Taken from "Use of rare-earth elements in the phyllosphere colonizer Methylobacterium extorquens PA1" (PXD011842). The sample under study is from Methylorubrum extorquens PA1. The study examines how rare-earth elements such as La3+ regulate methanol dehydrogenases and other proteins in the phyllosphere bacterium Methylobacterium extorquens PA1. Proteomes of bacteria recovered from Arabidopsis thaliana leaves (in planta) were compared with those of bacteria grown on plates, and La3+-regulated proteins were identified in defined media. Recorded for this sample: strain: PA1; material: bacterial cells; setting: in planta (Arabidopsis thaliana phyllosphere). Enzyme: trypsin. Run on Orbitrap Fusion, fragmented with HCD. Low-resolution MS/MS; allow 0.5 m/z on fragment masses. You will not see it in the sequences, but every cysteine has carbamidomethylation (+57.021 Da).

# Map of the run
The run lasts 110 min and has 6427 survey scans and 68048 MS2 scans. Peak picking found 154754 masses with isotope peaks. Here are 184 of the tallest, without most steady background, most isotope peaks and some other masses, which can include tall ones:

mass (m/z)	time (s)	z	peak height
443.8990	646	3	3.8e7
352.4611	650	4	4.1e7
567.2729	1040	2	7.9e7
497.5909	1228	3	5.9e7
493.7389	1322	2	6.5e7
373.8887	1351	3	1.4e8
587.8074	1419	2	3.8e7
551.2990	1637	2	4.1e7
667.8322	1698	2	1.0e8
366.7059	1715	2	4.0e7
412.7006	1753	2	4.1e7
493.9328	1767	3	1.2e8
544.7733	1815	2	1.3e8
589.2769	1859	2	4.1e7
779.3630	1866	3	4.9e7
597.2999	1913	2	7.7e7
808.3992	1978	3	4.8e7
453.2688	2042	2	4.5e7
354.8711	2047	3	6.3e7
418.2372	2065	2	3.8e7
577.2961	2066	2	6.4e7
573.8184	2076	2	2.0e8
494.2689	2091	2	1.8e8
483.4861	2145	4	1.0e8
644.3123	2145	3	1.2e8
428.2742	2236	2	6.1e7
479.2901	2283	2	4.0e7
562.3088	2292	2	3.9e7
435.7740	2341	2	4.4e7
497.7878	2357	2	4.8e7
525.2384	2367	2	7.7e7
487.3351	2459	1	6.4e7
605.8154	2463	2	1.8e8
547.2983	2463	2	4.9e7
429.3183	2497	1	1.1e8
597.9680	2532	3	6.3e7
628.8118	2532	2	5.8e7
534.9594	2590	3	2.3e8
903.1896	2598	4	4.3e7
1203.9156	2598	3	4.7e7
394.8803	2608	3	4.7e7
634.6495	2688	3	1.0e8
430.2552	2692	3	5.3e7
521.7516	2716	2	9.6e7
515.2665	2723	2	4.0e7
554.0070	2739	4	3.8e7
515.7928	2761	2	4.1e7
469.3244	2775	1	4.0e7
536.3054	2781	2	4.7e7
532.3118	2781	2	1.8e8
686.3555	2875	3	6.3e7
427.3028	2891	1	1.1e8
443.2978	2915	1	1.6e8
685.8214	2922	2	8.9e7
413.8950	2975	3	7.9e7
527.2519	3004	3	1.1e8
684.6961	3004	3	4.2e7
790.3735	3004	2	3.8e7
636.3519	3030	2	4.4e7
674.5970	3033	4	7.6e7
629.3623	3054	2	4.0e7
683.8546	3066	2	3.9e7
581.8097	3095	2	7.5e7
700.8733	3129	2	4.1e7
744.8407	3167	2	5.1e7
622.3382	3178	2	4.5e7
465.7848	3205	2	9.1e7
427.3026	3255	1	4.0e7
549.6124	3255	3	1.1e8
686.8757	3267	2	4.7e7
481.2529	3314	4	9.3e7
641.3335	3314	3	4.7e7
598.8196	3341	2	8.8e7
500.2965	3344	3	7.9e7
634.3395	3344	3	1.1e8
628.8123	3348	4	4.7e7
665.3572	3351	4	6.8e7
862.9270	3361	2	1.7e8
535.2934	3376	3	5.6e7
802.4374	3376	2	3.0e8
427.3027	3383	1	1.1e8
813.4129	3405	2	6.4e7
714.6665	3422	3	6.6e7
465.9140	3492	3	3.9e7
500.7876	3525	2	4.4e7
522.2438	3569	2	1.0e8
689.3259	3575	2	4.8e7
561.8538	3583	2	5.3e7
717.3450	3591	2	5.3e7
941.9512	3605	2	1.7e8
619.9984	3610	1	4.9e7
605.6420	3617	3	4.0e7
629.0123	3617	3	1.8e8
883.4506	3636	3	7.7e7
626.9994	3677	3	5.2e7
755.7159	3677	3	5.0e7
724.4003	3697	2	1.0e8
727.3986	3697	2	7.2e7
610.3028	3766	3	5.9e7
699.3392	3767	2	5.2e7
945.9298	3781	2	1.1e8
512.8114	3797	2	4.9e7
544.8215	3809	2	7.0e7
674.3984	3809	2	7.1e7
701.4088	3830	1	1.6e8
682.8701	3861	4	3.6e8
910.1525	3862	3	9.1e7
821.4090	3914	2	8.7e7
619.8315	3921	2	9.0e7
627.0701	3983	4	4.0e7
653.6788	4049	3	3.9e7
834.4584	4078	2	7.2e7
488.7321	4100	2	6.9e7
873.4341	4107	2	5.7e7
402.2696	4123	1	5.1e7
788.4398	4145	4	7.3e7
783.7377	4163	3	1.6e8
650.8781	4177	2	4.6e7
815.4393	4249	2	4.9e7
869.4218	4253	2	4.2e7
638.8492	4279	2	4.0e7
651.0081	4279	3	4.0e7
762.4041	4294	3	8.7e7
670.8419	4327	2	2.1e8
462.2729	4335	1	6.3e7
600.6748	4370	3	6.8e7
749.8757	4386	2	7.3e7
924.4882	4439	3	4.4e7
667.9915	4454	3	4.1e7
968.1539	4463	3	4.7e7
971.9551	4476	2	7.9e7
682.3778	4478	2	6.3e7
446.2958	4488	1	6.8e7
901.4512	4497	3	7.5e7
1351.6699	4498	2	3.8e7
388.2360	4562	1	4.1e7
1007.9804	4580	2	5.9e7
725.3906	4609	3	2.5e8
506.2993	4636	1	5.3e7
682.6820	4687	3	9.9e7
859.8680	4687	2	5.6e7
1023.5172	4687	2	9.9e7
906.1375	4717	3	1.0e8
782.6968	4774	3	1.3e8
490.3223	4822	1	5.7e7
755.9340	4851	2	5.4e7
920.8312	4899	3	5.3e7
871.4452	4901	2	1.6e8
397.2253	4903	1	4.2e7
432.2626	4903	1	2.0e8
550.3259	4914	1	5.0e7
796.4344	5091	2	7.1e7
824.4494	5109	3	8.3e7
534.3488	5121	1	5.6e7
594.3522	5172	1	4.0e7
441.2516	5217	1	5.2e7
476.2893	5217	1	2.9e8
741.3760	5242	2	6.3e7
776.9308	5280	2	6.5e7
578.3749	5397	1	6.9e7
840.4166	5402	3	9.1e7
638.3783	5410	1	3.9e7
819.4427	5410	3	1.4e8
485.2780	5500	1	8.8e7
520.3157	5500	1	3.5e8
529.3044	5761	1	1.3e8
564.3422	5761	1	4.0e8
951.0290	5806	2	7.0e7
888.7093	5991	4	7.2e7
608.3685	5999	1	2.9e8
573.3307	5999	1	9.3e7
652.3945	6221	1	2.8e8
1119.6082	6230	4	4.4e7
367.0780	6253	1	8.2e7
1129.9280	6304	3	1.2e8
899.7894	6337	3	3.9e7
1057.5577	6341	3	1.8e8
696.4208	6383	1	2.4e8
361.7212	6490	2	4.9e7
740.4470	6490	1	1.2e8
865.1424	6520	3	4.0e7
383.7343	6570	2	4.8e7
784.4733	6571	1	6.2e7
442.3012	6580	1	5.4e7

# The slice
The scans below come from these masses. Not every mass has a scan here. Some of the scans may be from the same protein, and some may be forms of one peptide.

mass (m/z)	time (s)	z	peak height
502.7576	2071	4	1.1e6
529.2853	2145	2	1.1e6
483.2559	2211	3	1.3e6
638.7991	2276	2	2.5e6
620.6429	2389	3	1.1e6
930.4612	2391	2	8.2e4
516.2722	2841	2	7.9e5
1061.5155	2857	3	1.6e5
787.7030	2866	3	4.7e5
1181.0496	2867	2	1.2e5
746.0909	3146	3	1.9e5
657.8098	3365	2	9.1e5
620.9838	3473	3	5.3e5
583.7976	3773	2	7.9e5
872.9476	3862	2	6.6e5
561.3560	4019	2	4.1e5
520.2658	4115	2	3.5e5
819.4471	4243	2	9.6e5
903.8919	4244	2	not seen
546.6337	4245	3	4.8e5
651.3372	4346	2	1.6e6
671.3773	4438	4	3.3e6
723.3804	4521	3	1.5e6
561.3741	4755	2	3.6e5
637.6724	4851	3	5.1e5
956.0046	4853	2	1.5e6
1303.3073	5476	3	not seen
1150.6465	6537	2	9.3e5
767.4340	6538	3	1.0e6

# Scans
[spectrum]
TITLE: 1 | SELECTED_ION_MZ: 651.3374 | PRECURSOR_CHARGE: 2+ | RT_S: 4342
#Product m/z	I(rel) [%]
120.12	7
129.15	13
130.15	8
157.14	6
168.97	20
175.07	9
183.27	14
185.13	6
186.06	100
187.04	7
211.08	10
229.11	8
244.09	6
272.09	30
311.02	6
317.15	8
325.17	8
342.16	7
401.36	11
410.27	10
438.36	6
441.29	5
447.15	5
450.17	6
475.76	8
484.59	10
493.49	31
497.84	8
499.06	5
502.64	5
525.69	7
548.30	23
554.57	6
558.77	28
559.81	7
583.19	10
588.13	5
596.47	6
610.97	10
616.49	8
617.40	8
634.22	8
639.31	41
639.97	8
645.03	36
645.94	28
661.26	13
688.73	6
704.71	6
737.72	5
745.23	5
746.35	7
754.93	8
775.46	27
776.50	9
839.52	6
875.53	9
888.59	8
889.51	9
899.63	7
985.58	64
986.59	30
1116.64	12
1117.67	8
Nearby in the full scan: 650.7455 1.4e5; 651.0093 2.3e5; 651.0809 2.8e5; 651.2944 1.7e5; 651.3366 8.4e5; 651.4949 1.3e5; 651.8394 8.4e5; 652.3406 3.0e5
Best candidate: GQMPLNIFEPR
ID confidence: 99%
Fragment ions: y_1 175.07 | y_2 272.09 | y_3 401.36 | y_4 548.30 | y_5 661.26 | y_6 775.46 | y_7 888.59 | y_8 985.58 | y_8(2+) 493.49 | y_9 1116.64 | y_9(2+) 558.77 | b_2 186.06 | b_3 317.15 | y_1-H2O 157.14 | b_2-NH3 168.97 | imm F 120.12 | y_6 13C 776.50 | y_8 13C 986.59 | y_9 13C 1117.67

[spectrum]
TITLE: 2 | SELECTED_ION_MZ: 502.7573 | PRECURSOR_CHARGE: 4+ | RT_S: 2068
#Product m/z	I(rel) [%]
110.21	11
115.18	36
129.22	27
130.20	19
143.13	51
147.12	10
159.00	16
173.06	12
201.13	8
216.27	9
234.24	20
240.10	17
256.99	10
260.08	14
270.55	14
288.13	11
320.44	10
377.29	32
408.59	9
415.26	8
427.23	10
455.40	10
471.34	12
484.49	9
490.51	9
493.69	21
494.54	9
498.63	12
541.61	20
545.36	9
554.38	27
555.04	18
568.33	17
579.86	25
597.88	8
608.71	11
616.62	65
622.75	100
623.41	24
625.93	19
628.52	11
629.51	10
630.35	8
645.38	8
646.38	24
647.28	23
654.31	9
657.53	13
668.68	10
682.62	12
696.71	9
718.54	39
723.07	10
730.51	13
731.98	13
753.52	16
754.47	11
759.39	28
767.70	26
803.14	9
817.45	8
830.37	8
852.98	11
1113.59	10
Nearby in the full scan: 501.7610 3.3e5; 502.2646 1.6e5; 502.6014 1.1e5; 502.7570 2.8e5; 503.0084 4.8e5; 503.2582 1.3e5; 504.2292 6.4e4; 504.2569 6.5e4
Best candidate: AAEDNERDPASVHLVAVSK
ID confidence: 99%
Fragment ions: y_1 147.12 | y_2 234.24 | y_6 616.62 | y_7(2+) 377.29 | y_11(2+) 554.38 | y_12(3+) 408.59 | y_15(3+) 541.61 | y_16(3+) 579.86 | y_17(3+) 622.75 | b_2 143.13 | b_12(2+) 628.52 | y_1-H2O 129.22 | y_2-H2O 216.27 | b_16-NH3(2+) 830.37 | a_2 115.18 | y_7 or b_14(2+) 753.52 | prec-H2O(4+) 498.63 | imm H 110.21

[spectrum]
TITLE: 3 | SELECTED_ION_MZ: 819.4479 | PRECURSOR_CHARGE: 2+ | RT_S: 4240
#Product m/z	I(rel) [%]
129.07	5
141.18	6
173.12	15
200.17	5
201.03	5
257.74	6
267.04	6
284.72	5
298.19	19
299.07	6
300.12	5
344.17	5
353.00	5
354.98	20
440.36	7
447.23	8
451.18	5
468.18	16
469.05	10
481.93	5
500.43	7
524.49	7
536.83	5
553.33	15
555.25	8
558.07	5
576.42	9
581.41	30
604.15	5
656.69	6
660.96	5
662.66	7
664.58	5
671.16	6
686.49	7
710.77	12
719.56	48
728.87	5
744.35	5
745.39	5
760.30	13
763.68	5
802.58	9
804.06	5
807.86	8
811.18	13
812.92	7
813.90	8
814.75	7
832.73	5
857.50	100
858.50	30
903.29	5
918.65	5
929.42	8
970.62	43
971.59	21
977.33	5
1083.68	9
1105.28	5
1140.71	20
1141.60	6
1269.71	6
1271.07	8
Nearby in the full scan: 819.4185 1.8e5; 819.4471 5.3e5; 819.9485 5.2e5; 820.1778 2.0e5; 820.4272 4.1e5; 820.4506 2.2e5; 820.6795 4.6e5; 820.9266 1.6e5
Best candidate: TVPAEGILPALESGQR
ID confidence: 99%
Fragment ions: y_4 447.23 | y_5 576.42 | y_7 760.30 | y_8 857.50 | y_9 970.62 | y_10 1083.68 | y_11 1140.71 | y_12 1269.71 | y_14(2+) 719.56 | b_3 298.19 | b_6 555.25 | a_2 173.12 | y_8 13C 858.50 | y_9 13C 971.59 | y_11 13C 1141.60

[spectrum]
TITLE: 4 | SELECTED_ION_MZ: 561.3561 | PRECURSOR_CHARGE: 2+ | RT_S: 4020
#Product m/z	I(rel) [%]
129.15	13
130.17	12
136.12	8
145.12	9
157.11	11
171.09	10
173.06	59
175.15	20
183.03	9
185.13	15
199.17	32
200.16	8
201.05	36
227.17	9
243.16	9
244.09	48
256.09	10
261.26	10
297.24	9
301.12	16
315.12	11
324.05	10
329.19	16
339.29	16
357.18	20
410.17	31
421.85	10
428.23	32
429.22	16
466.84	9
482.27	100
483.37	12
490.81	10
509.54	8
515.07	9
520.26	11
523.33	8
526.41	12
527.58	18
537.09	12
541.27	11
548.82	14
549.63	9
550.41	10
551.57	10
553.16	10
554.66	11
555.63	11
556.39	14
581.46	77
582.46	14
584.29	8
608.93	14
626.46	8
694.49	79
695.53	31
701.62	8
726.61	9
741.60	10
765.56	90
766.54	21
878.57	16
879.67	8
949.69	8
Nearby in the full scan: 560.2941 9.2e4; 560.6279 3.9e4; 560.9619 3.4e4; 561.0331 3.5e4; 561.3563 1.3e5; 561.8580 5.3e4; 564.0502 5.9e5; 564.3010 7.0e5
Best candidate: TAALAIVPPLR
ID confidence: 99%
Fragment ions: y_1 175.15 | y_4 482.27 | y_5 581.46 | y_6 694.49 | y_7 765.56 | y_8 878.57 | y_9 949.69 | b_2 173.06 | b_3 244.09 | b_4 357.18 | b_5 428.23 | b_6 541.27 | y_1-H2O 157.11 | b_5-H2O 410.17 | b_6-H2O 523.33 | a_2 145.12 | a_4 329.19 | y_4 13C 483.37 | y_5 13C 582.46 | y_6 13C 695.53 | y_7 13C 766.54 | y_8 13C 879.67

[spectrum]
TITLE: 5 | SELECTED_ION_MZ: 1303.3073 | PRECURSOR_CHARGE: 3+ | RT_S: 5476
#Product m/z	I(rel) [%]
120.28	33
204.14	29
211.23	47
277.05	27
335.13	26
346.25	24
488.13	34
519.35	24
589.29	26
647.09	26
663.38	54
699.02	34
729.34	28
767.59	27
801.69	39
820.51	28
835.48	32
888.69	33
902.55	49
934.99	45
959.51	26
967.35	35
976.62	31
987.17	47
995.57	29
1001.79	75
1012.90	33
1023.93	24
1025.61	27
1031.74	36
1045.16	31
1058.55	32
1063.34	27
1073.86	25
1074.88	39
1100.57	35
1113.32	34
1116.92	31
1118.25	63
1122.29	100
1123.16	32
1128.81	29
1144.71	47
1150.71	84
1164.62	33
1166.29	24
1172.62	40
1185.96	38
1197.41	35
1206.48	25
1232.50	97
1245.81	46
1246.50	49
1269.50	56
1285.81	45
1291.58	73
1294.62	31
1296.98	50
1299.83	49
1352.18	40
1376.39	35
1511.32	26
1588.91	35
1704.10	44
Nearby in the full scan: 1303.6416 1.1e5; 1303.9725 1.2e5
Best candidate: FEAASPLGN[Deamidated]GQCSAPHPLTVTALADGVTLEPAATLNCR
ID confidence: 75%
Other possibilities: FEAASPLGNGQCSAPHPLTVTALADGVTLEPAATLNCR via the M+1 peak, probability 5%; FEAASPLGNGQ[Deamidated]CSAPHPLTVTALADGVTLEPAATLNCR, probability 5%
Fragment ions (best match): y_2 335.13 | y_5 663.38 | y_8 902.55 | y_9 1031.74 | y_10 1144.71 | y_11 1245.81 | y_25(2+) 1294.62 | b_2 277.05 | b_9 888.69 | b_11 1073.86 | imm F 120.28

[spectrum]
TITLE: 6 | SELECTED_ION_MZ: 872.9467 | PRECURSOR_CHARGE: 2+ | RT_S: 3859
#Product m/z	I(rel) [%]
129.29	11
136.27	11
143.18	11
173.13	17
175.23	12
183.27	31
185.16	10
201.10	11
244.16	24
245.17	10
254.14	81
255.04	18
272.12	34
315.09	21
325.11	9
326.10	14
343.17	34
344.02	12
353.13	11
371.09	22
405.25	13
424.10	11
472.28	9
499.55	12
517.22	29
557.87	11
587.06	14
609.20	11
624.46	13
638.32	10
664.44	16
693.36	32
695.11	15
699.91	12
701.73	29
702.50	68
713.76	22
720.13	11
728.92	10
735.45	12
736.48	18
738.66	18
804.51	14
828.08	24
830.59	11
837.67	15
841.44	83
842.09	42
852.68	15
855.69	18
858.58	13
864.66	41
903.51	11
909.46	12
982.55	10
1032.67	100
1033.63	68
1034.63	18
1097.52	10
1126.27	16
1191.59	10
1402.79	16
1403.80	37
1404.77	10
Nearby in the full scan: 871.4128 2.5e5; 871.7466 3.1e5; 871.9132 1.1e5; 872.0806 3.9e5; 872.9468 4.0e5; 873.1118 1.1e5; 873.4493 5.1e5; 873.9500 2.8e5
Best candidate: VTAAPDGTPEAAFLASAR
ID confidence: 90%
Fragment ions: y_1 175.23 | y_5 517.22 | y_6 664.44 | y_7 735.45 | y_10 1032.67 | y_14 1402.79 | y_14(2+) 701.73 | b_2 201.10 | b_3 272.12 | b_4 343.17 | b_2-H2O 183.27 | b_3-H2O 254.14 | b_4-H2O 325.11 | a_2 173.13 | a_3 244.16 | a_4 or y_3-H2O 315.09 | y_10 13C 1033.63

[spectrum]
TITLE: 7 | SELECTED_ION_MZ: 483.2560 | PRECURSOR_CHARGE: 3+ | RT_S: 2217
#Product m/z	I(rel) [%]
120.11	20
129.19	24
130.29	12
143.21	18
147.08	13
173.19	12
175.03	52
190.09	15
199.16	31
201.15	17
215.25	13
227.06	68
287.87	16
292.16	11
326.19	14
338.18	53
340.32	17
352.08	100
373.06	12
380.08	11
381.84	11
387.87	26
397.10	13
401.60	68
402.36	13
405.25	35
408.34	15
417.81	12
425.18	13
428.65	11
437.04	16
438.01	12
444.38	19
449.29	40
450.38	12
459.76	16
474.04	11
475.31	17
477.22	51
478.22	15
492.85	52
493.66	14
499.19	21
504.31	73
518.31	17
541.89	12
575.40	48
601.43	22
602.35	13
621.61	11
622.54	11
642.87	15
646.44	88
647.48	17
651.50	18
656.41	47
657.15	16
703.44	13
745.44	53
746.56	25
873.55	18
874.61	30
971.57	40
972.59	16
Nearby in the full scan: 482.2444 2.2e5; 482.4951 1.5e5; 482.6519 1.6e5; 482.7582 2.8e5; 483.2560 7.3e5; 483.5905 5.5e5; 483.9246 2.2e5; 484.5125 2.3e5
Best candidate: PELHPEVAAVTER
ID confidence: 99%
Fragment ions: y_1 175.03 | y_3 405.25 | y_4 504.31 | y_5 575.40 | y_6 646.44 | y_7 745.44 | y_8 874.61 | y_9 971.57 | b_2 227.06 | b_3 340.32 | b_4 477.22 | b_5(2+) 287.87 | b_6 703.44 | b_6(2+) 352.08 | b_7(2+) 401.60 | b_8 873.55 | a_2 199.16 | b_4 13C 478.22 | y_6 13C 647.48 | y_7 13C 746.56 | y_9 13C 972.59

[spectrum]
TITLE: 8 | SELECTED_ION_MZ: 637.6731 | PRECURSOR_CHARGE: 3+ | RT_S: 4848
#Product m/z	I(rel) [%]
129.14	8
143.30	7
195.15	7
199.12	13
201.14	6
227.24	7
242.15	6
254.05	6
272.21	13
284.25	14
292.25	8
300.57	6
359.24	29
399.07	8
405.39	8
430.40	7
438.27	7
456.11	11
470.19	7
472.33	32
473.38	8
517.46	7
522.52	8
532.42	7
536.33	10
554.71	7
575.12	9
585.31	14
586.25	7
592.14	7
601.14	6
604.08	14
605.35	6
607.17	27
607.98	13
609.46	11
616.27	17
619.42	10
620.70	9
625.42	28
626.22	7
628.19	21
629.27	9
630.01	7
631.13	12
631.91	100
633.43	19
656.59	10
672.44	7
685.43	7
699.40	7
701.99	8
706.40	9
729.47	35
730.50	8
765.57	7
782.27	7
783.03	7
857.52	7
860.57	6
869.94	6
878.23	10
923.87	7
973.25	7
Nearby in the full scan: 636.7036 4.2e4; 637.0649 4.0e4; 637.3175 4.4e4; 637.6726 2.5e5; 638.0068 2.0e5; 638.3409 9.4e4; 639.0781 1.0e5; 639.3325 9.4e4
Best candidate: IIGMIQPDADGAGSLLSPR
ID confidence: 99%
Fragment ions: y_2 272.21 | y_3 359.24 | y_4 472.33 | y_5 585.31 | y_6 672.44 | y_7 729.47 | y_9 857.52 | y_11(2+) 522.52 | y_13(2+) 628.19 | b_2 227.24 | b_3 284.25 | b_13(2+) 620.70 | y_13-H2O(2+) 619.42 | a_2 199.12 | prec-H2O(3+) 631.91 | y_4 13C 473.38 | y_7 13C 730.50

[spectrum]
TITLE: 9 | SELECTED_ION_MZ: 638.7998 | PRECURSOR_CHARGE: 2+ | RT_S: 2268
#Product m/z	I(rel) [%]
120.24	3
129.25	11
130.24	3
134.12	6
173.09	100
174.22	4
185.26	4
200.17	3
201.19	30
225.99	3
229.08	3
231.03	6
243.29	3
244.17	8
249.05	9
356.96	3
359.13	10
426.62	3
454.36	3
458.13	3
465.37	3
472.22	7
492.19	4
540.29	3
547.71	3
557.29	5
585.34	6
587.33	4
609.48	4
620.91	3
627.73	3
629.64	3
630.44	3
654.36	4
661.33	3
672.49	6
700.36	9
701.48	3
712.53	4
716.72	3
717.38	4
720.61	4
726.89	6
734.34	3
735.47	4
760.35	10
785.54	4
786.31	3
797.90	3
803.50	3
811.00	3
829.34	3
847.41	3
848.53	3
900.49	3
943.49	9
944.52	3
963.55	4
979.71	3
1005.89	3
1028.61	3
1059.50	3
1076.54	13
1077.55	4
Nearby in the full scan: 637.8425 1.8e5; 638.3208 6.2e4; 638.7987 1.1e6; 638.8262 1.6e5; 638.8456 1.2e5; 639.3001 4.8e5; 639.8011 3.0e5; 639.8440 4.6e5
Best candidate: TVLDKDIDQDD
ID confidence: 99%
Fragment ions: y_1 134.12 | y_2 249.05 | y_4 492.19 | y_8 963.55 | y_9 1076.54 | b_2 201.19 | b_5 557.29 | b_6 672.49 | b_7 785.54 | b_8 900.49 | b_9 1028.61 | y_3-H2O 359.13 | y_5-H2O 587.33 | y_9-NH3 1059.50 | b_5-NH3 540.29 | b_6-H2O 654.36 | a_2 173.09 | y_9 13C 1077.55

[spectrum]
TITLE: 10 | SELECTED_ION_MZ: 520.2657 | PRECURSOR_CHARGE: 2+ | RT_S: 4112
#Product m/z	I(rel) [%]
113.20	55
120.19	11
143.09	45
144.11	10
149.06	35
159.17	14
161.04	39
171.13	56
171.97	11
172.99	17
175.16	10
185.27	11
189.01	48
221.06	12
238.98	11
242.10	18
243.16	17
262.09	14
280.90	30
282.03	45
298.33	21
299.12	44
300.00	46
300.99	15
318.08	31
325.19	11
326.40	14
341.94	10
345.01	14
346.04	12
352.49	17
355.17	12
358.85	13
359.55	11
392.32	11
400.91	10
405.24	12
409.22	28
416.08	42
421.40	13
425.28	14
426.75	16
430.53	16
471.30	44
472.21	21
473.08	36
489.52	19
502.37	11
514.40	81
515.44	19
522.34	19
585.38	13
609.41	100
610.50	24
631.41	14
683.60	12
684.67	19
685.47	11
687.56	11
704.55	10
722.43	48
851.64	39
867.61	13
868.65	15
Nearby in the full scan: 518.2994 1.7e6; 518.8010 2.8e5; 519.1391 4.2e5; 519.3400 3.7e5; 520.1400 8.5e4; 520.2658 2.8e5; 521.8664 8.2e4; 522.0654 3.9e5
Best candidate: GMELSLFSR
ID confidence: 99%
Fragment ions: y_1 175.16 | y_2 262.09 | y_3 409.22 | y_4 522.34 | y_5 609.41 | y_6 722.43 | y_7 851.64 | b_2 189.01 | b_3 318.08 | b_6 631.41 | b_2-H2O 171.13 | a_2 161.04 | imm F 120.19 | y_5 13C 610.50

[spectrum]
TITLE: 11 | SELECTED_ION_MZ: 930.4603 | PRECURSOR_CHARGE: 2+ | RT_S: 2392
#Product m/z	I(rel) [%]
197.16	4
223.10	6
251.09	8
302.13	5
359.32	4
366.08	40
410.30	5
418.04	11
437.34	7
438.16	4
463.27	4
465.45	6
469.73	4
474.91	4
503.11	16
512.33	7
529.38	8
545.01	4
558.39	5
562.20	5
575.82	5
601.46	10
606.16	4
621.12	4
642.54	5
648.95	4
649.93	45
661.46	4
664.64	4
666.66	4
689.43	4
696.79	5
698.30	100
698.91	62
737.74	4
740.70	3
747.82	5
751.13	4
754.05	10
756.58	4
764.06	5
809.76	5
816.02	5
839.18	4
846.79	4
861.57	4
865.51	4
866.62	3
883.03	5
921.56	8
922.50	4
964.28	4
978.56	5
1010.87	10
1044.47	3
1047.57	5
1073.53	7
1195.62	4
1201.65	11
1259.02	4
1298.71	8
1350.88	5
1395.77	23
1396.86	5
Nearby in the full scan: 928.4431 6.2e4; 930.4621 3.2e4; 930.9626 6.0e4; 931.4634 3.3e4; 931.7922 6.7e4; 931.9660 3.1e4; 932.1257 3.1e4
Best candidate: SYDVPPPGGESLKDTAAR
ID confidence: 99%
Fragment ions: y_6 661.46 | y_8 861.57 | y_10 1047.57 | y_12 1201.65 | y_12(2+) 601.46 | y_13 1298.71 | y_13(2+) 649.93 | y_14 1395.77 | y_14(2+) 698.30 | b_2 251.09 | b_3 366.08 | b_5 562.20 | a_2 223.10 | prec-H2O(2+) 921.56 | y_14 13C 1396.86

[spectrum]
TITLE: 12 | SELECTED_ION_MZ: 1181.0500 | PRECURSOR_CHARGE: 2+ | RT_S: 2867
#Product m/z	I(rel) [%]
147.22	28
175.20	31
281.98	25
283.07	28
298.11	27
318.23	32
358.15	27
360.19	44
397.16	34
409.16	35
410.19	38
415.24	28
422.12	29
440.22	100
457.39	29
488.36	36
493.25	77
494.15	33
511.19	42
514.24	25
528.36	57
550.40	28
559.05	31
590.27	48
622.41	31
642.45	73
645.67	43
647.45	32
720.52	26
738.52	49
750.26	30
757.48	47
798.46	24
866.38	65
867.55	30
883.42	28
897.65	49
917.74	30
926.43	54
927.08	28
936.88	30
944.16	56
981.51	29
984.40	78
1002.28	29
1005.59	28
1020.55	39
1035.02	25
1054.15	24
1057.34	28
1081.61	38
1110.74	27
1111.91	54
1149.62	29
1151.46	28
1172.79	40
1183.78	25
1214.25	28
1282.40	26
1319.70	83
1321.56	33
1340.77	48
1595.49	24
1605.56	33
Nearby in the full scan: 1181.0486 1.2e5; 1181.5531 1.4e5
Best candidate: EVGATAQVAGGTPAMCDGVTQGQR
ID confidence: 90%
Fragment ions: y_1 175.20 | y_3 360.19 | y_4 488.36 | y_9 1020.55 | y_10 1151.46 | y_12 1319.70 | y_16 1605.56 | b_5-H2O 440.22 | b_6-H2O 511.19 | b_8-H2O 738.52 | b_10-H2O 866.38

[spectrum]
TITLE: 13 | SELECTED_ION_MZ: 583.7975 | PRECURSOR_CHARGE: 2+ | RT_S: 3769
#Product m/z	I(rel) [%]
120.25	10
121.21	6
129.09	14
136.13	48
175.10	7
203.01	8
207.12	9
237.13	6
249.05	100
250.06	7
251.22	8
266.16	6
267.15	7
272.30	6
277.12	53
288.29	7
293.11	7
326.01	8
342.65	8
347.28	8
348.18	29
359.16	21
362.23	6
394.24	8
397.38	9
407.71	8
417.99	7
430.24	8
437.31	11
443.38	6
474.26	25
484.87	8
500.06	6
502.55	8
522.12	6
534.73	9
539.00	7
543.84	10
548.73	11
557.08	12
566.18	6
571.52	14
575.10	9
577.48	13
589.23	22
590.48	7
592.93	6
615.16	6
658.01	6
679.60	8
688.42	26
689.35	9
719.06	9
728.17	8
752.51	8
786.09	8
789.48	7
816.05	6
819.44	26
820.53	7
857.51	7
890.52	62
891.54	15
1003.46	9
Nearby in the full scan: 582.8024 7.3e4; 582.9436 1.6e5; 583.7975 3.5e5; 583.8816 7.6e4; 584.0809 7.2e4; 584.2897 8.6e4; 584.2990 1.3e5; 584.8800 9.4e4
Best candidate: YLAMVDDALR
ID confidence: 99%
Fragment ions: y_1 175.10 | y_2 288.29 | y_3 359.16 | y_4 474.26 | y_5 589.23 | y_6 688.42 | y_7 819.44 | y_8 890.52 | y_9 1003.46 | y_9(2+) 502.55 | b_2 277.12 | b_3 348.18 | a_2 249.05 | prec-H2O(2+) 575.10 | y_6 13C 689.35 | y_7 13C 820.53 | y_8 13C 891.54

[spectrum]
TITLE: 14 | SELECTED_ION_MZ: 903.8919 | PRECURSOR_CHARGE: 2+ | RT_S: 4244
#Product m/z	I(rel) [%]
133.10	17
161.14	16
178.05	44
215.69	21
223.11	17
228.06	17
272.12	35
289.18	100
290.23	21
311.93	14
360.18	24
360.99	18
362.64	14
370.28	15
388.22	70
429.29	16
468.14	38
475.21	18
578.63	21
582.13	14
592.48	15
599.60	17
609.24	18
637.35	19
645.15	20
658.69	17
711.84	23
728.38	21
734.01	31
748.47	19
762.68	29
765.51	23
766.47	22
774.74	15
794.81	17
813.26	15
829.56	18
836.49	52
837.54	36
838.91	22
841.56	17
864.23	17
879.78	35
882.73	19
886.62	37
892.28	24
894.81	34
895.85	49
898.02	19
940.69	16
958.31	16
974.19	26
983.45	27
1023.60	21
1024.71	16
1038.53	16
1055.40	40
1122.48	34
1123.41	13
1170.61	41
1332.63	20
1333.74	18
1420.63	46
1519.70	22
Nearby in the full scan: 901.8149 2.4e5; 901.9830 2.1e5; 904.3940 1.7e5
Best candidate: CQVSYDAFAQDFEAR
ID confidence: 99%
Fragment ions: y_5 637.35 | y_6 765.51 | y_7 836.49 | y_8 983.45 | y_11 1332.63 | b_2 289.18 | b_3 388.22 | b_4 475.21 | b_10 1170.61 | y_6-NH3 748.47 | b_2-NH3 272.12 | b_3-H2O 370.28 | a_1 133.10 | a_3 360.18 | prec-H2O(2+) 894.81 | prec-NH3(2+) 895.85 | y_7 13C 837.54 | y_11 13C 1333.74

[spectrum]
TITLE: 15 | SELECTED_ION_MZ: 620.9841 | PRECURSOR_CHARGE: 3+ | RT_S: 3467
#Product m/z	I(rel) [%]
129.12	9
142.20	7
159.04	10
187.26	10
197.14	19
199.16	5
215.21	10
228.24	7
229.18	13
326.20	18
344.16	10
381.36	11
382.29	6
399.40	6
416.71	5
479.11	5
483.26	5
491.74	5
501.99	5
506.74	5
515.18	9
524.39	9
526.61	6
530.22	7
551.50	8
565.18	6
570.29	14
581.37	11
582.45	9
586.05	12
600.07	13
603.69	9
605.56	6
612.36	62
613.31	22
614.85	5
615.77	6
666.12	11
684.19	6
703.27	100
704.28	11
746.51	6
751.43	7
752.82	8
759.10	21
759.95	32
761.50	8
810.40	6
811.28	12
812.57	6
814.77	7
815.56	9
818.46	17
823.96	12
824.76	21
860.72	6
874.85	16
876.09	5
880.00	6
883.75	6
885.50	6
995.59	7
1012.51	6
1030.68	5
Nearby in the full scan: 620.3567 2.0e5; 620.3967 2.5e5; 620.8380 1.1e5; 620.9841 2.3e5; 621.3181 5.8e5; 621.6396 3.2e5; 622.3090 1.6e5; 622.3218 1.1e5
Best candidate: LTEIGWNGNDYRPLGR
ID confidence: 99%
Fragment ions: y_6 761.50 | y_6(2+) 381.36 | y_9(2+) 524.39 | y_12(2+) 703.27 | y_14(2+) 823.96 | y_15(2+) 874.85 | b_2 215.21 | b_3 344.16 | b_13(2+) 759.10 | b_14(2+) 815.56 | b_2-H2O 197.14 | b_3-H2O 326.20 | a_2 187.26 | y_10(2+) or y_5-NH3 581.37 | imm W 159.04

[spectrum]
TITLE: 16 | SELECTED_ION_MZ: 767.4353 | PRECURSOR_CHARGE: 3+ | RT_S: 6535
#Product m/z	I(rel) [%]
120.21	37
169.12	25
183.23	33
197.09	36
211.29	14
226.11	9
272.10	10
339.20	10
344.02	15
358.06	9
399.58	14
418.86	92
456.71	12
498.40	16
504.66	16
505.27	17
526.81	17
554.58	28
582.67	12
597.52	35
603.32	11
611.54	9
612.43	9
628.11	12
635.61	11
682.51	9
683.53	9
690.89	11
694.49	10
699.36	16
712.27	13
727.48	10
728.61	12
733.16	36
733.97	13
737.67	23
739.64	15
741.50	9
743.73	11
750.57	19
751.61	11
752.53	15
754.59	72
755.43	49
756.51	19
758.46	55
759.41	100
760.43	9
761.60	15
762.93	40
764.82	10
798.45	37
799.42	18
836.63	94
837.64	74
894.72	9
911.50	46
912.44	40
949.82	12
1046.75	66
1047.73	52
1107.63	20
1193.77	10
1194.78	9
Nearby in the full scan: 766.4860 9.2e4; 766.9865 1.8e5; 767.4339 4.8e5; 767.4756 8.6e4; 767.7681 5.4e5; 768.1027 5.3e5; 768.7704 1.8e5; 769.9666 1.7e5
Best candidate: SPADCPAVIPVFPLPGALLLPR
ID confidence: 99%
Fragment ions: y_2 272.10 | y_4 498.40 | y_5 611.54 | y_6 682.51 | y_7 739.64 | y_8 836.63 | y_8(2+) 418.86 | y_10 1046.75 | y_11 1193.77 | y_11(2+) 597.52 | b_7 699.36 | b_8 798.45 | b_9 911.50 | b_11 1107.63 | b_11(2+) 554.58 | b_12(2+) 628.11 | b_14(2+) 733.16 | y_9 or b_19-H2O(2+) 949.82 | prec-H2O(3+) 761.60 | imm F 120.21 | b_8 13C 799.42 | y_10 13C 1047.73 | y_11 13C 1194.78

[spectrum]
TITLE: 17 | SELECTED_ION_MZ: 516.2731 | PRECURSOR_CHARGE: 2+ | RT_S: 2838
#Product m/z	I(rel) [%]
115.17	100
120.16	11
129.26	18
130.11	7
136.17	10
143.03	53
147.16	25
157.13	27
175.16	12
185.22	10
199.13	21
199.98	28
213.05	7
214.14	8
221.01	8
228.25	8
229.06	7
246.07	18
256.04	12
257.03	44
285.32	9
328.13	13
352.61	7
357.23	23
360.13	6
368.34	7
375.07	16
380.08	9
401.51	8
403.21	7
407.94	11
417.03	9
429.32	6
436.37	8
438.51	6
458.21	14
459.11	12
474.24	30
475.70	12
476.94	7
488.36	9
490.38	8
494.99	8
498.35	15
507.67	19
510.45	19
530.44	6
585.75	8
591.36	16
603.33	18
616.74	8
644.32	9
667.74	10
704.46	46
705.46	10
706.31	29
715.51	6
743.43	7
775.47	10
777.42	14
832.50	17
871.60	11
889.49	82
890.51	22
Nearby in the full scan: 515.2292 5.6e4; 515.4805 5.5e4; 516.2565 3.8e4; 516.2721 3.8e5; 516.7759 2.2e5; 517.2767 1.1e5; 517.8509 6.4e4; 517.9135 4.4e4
Best candidate: unknown

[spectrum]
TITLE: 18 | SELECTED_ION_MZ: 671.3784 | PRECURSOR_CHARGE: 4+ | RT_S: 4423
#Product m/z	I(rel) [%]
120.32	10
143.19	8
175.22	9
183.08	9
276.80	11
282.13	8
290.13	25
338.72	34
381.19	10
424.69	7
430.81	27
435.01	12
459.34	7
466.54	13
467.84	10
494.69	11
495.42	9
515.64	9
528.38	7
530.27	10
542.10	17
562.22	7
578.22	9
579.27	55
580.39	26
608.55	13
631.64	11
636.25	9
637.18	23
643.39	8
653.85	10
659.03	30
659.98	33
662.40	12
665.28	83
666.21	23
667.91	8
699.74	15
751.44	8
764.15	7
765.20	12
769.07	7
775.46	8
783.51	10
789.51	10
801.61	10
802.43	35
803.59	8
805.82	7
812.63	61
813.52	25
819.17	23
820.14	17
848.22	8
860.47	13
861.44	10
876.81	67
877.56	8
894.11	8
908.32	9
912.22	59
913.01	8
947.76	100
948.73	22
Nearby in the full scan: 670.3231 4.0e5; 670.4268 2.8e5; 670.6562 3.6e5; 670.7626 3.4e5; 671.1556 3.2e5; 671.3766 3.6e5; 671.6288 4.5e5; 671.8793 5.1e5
Best candidate: unknown

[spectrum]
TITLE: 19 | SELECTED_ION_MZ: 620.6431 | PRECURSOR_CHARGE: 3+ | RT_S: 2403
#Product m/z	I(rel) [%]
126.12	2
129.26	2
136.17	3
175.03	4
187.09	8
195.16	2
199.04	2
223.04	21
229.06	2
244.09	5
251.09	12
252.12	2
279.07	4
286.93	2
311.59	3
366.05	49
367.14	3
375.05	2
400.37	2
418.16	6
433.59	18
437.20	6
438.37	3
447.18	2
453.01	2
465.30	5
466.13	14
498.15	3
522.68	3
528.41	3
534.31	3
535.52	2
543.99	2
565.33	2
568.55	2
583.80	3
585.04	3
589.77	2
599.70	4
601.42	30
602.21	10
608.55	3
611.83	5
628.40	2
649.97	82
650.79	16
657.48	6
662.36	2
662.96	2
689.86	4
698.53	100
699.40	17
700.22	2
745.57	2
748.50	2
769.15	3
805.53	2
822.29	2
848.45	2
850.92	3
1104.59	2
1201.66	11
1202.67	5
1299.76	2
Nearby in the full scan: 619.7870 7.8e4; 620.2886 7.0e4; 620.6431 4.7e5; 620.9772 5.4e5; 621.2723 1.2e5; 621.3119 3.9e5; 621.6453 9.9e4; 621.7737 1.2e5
The same neutral mass as scan 11, in a different charge state and at about the same time. The peaks in common include that scan's b_2, b_3, y_12, y_12(2+), y_13(2+) and y_14(2+).
Best candidate: SYDVPPPGGESLKDTAAR
ID confidence: 90%
Fragment ions: y_1 175.03 | y_4 418.16 | y_11 1104.59 | y_12 1201.66 | y_12(2+) 601.42 | y_13(2+) 649.97 | y_13(3+) 433.59 | y_14(2+) 698.53 | y_14(3+) 466.13 | b_2 251.09 | b_3 366.05 | b_4 465.30 | a_2 223.04 | a_4 437.20 | imm Y 136.17 | b_3 13C 367.14 | y_12 13C 1202.67

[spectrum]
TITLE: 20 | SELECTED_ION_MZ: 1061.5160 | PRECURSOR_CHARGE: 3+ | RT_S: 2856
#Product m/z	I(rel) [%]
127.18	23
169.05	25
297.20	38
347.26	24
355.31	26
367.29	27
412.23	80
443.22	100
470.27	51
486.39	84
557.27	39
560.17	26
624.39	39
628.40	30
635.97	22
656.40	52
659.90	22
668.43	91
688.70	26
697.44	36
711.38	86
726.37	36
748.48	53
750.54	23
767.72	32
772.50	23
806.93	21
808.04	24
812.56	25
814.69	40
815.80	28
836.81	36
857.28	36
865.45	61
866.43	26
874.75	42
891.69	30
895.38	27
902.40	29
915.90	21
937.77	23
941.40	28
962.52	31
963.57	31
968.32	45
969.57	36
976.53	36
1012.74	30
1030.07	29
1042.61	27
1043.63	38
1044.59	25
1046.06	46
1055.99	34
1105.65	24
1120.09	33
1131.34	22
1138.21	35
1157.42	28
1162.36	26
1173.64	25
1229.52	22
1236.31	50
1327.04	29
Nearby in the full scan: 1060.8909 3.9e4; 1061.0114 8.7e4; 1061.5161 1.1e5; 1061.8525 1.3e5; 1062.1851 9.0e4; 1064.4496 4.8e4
Best candidate: not identified

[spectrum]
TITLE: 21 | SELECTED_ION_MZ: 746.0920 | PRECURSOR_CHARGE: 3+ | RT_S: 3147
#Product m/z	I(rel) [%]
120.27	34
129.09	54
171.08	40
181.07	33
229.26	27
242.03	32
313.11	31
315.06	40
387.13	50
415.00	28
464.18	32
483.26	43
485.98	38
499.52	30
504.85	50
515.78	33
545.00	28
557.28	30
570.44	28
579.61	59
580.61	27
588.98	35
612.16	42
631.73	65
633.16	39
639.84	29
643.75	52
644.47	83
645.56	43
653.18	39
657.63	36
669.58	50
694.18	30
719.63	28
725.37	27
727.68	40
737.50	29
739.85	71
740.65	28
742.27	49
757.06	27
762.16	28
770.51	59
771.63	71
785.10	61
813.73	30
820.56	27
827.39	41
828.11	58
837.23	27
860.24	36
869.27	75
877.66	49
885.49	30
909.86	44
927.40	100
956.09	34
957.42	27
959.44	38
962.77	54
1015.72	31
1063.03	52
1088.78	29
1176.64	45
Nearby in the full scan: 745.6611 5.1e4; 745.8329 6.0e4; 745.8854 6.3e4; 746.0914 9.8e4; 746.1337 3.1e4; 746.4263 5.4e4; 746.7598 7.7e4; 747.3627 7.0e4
Best candidate: VAAAAVVLHEVPAHTTVAGVPAR
ID confidence: 99%
Fragment ions: y_5 499.52 | y_6 570.44 | y_7 669.58 | y_8 770.51 | y_12 1176.64 | y_12(2+) 588.98 | y_15(2+) 771.63 | y_16(2+) 828.11 | y_17(2+) 877.66 | y_18(2+) 927.40 | y_19(2+) 962.77 | b_2 171.08 | b_3 242.03 | b_4 313.11 | b_6 483.26 | b_12(2+) 579.61 | y_2-NH3 229.26 | y_14-H2O(2+) 694.18 | b_15-H2O(2+) or b_15-NH3(2+) 725.37

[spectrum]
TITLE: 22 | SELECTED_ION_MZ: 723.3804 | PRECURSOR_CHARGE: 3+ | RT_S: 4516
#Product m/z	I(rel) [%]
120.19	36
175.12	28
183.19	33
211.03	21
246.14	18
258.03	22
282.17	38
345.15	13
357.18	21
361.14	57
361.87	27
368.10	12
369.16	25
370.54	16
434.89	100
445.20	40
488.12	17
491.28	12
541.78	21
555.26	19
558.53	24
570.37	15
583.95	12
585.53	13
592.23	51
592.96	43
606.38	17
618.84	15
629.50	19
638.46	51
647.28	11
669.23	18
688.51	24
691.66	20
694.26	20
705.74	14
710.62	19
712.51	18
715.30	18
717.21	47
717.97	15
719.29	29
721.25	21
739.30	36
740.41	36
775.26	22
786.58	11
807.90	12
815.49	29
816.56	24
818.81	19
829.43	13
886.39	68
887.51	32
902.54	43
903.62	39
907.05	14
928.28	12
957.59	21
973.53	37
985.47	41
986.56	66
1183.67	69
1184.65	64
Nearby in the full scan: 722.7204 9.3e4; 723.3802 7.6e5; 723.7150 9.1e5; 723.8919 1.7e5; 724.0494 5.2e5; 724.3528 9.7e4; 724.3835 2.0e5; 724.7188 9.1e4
Best candidate: HGAGPAFTFVPLASGEALAQAR
ID confidence: 99%
Fragment ions: y_1 175.12 | y_2 246.14 | y_4 445.20 | y_6 629.50 | y_8 815.49 | y_9 902.54 | y_10 973.53 | y_12 1183.67 | y_12(2+) 592.23 | y_14(2+) 715.30 | b_6 491.28 | b_7 638.46 | b_8 739.30 | b_9 886.39 | b_10 985.47 | b_11(2+) 541.78 | b_15(2+) 705.74 | y_3-NH3 357.18 | imm F 120.19 | b_9 13C 887.51 | y_12 13C 1184.65

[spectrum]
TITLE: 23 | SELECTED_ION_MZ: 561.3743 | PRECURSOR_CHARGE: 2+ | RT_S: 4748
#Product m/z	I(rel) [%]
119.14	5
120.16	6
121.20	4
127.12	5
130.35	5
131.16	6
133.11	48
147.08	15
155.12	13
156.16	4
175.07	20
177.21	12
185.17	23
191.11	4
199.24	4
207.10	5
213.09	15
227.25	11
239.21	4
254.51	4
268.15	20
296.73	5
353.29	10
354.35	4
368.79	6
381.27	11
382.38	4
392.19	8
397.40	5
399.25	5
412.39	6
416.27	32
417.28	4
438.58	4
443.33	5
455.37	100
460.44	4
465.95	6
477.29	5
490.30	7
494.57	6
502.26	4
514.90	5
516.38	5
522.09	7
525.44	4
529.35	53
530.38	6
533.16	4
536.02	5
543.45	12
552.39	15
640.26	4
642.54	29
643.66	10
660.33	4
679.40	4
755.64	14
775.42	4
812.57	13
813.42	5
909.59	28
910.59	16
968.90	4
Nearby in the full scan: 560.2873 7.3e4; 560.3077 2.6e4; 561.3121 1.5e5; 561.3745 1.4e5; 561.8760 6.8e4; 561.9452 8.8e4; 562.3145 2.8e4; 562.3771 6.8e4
Best candidate: IVPGLIIGALR
ID confidence: 99%
Fragment ions: y_1 175.07 | y_4 416.27 | y_5 529.35 | y_6 642.54 | y_7 755.64 | y_8 812.57 | y_9 909.59 | y_9(2+) 455.37 | b_2 213.09 | y_4-NH3 399.25 | a_2 185.17 | prec-H2O(2+) 552.39 | y_4 13C 417.28 | y_5 13C 530.38 | y_6 13C 643.66 | y_8 13C 813.42 | y_9 13C 910.59

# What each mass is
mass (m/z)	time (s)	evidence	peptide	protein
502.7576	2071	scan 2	AAEDNERDPASVHLVAVSK	Pyridoxal phosphate homeostasis protein (A0AAX3WN76)
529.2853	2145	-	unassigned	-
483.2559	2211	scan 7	PELHPEVAAVTER	edd
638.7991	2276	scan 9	TVLDKDIDQDD	gpmA
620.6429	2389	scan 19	SYDVPPPGGESLKDTAAR	gpmA
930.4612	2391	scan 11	SYDVPPPGGESLKDTAAR	gpmA
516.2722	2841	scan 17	unassigned	-
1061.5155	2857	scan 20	unassigned	-
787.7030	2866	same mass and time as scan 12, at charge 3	EVGATAQVAGGTPAMCDGVTQGQR	edd
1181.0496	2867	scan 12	EVGATAQVAGGTPAMCDGVTQGQR	edd
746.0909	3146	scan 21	VAAAAVVLHEVPAHTTVAGVPAR	Serine acetyltransferase (B7KR14)
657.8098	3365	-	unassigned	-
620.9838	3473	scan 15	LTEIGWNGNDYRPLGR	edd
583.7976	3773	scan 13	YLAMVDDALR	LON peptidase substrate-binding domain-containing protein (A0A1S1P367)
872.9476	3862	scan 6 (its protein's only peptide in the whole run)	VTAAPDGTPEAAFLASAR	Extensin-like C-terminal domain-containing protein (A0A2N9AZ50) (rests on one peptide)
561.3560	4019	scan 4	TAALAIVPPLR	Serine acetyltransferase (B7KR14)
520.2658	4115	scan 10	GMELSLFSR	edd
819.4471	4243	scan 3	TVPAEGILPALESGQR	Pyridoxal phosphate homeostasis protein (A0AAX3WN76)
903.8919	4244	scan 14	CQVSYDAFAQDFEAR	LON peptidase substrate-binding domain-containing protein (A0A1S1P367)
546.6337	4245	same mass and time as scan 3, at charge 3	TVPAEGILPALESGQR	Pyridoxal phosphate homeostasis protein (A0AAX3WN76)
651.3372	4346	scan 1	GQMPLNIFEPR	LON peptidase substrate-binding domain-containing protein (A0A1S1P367)
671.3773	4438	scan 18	unassigned	-
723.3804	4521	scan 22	HGAGPAFTFVPLASGEALAQAR	PhzF family phenazine biosynthesis protein (A0AAX3W8X9)
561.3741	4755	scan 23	IVPGLIIGALR	edd
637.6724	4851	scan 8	IIGMIQPDADGAGSLLSPR	LON peptidase substrate-binding domain-containing protein (A0A1S1P367)
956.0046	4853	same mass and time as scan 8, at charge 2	IIGMIQPDADGAGSLLSPR	LON peptidase substrate-binding domain-containing protein (A0A1S1P367)
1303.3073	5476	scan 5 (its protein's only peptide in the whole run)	FEAASPLGN[Deamidated]GQCSAPHPLTVTALADGVTLEPAATLNCR (uncertain)	Extensin-like C-terminal domain-containing protein (A0A2N9AZ50) (rests on one peptide)
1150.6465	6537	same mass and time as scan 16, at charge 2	SPADCPAVIPVFPLPGALLLPR	LON peptidase substrate-binding domain-containing protein (A0A1S1P367)
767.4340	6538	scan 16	SPADCPAVIPVFPLPGALLLPR	LON peptidase substrate-binding domain-containing protein (A0A1S1P367)

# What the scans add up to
- Scans 1, 8, 13, 14 and 16: 5 peptides of LON peptidase substrate-binding domain-containing protein (BK022_18675, A0A1S1P367, Methylorubrum extorquens). These scans cover residues 9-51, 55-73 and 119-133 of its 222 residues.
- Scans 2 and 3: 2 peptides of Pyridoxal phosphate homeostasis protein (KEC54_09070, A0AAX3WN76, Methylorubrum extorquens). These scans cover residues 41-75 of its 247 residues.
- Scans 4 and 21: 2 peptides of Serine acetyltransferase (Mchl_1336, B7KR14, Methylorubrum extorquens). These scans cover residues 2-12 and 234-256 of its 281 residues.
- Scans 5 and 6: 2 peptides of Extensin-like C-terminal domain-containing protein (TK0001_6042, A0A2N9AZ50, Methylorubrum extorquens). These scans cover residues 399-436 and 506-523 of its 561 residues.
- Scans 7, 10, 12, 15 and 23: 5 peptides of Phosphogluconate dehydratase (edd, A0A2N9AT83, Methylorubrum extorquens). These scans cover residues 2-14, 99-131, 159-169 and 267-282 of its 609 residues.
- Scans 9, 11 and 19: 2 peptides of 2,3-bisphosphoglycerate-dependent phosphoglycerate mutase (gpmA, A9W5P5, Methylorubrum extorquens). These scans cover residues 117-134 and 202-212 of its 212 residues.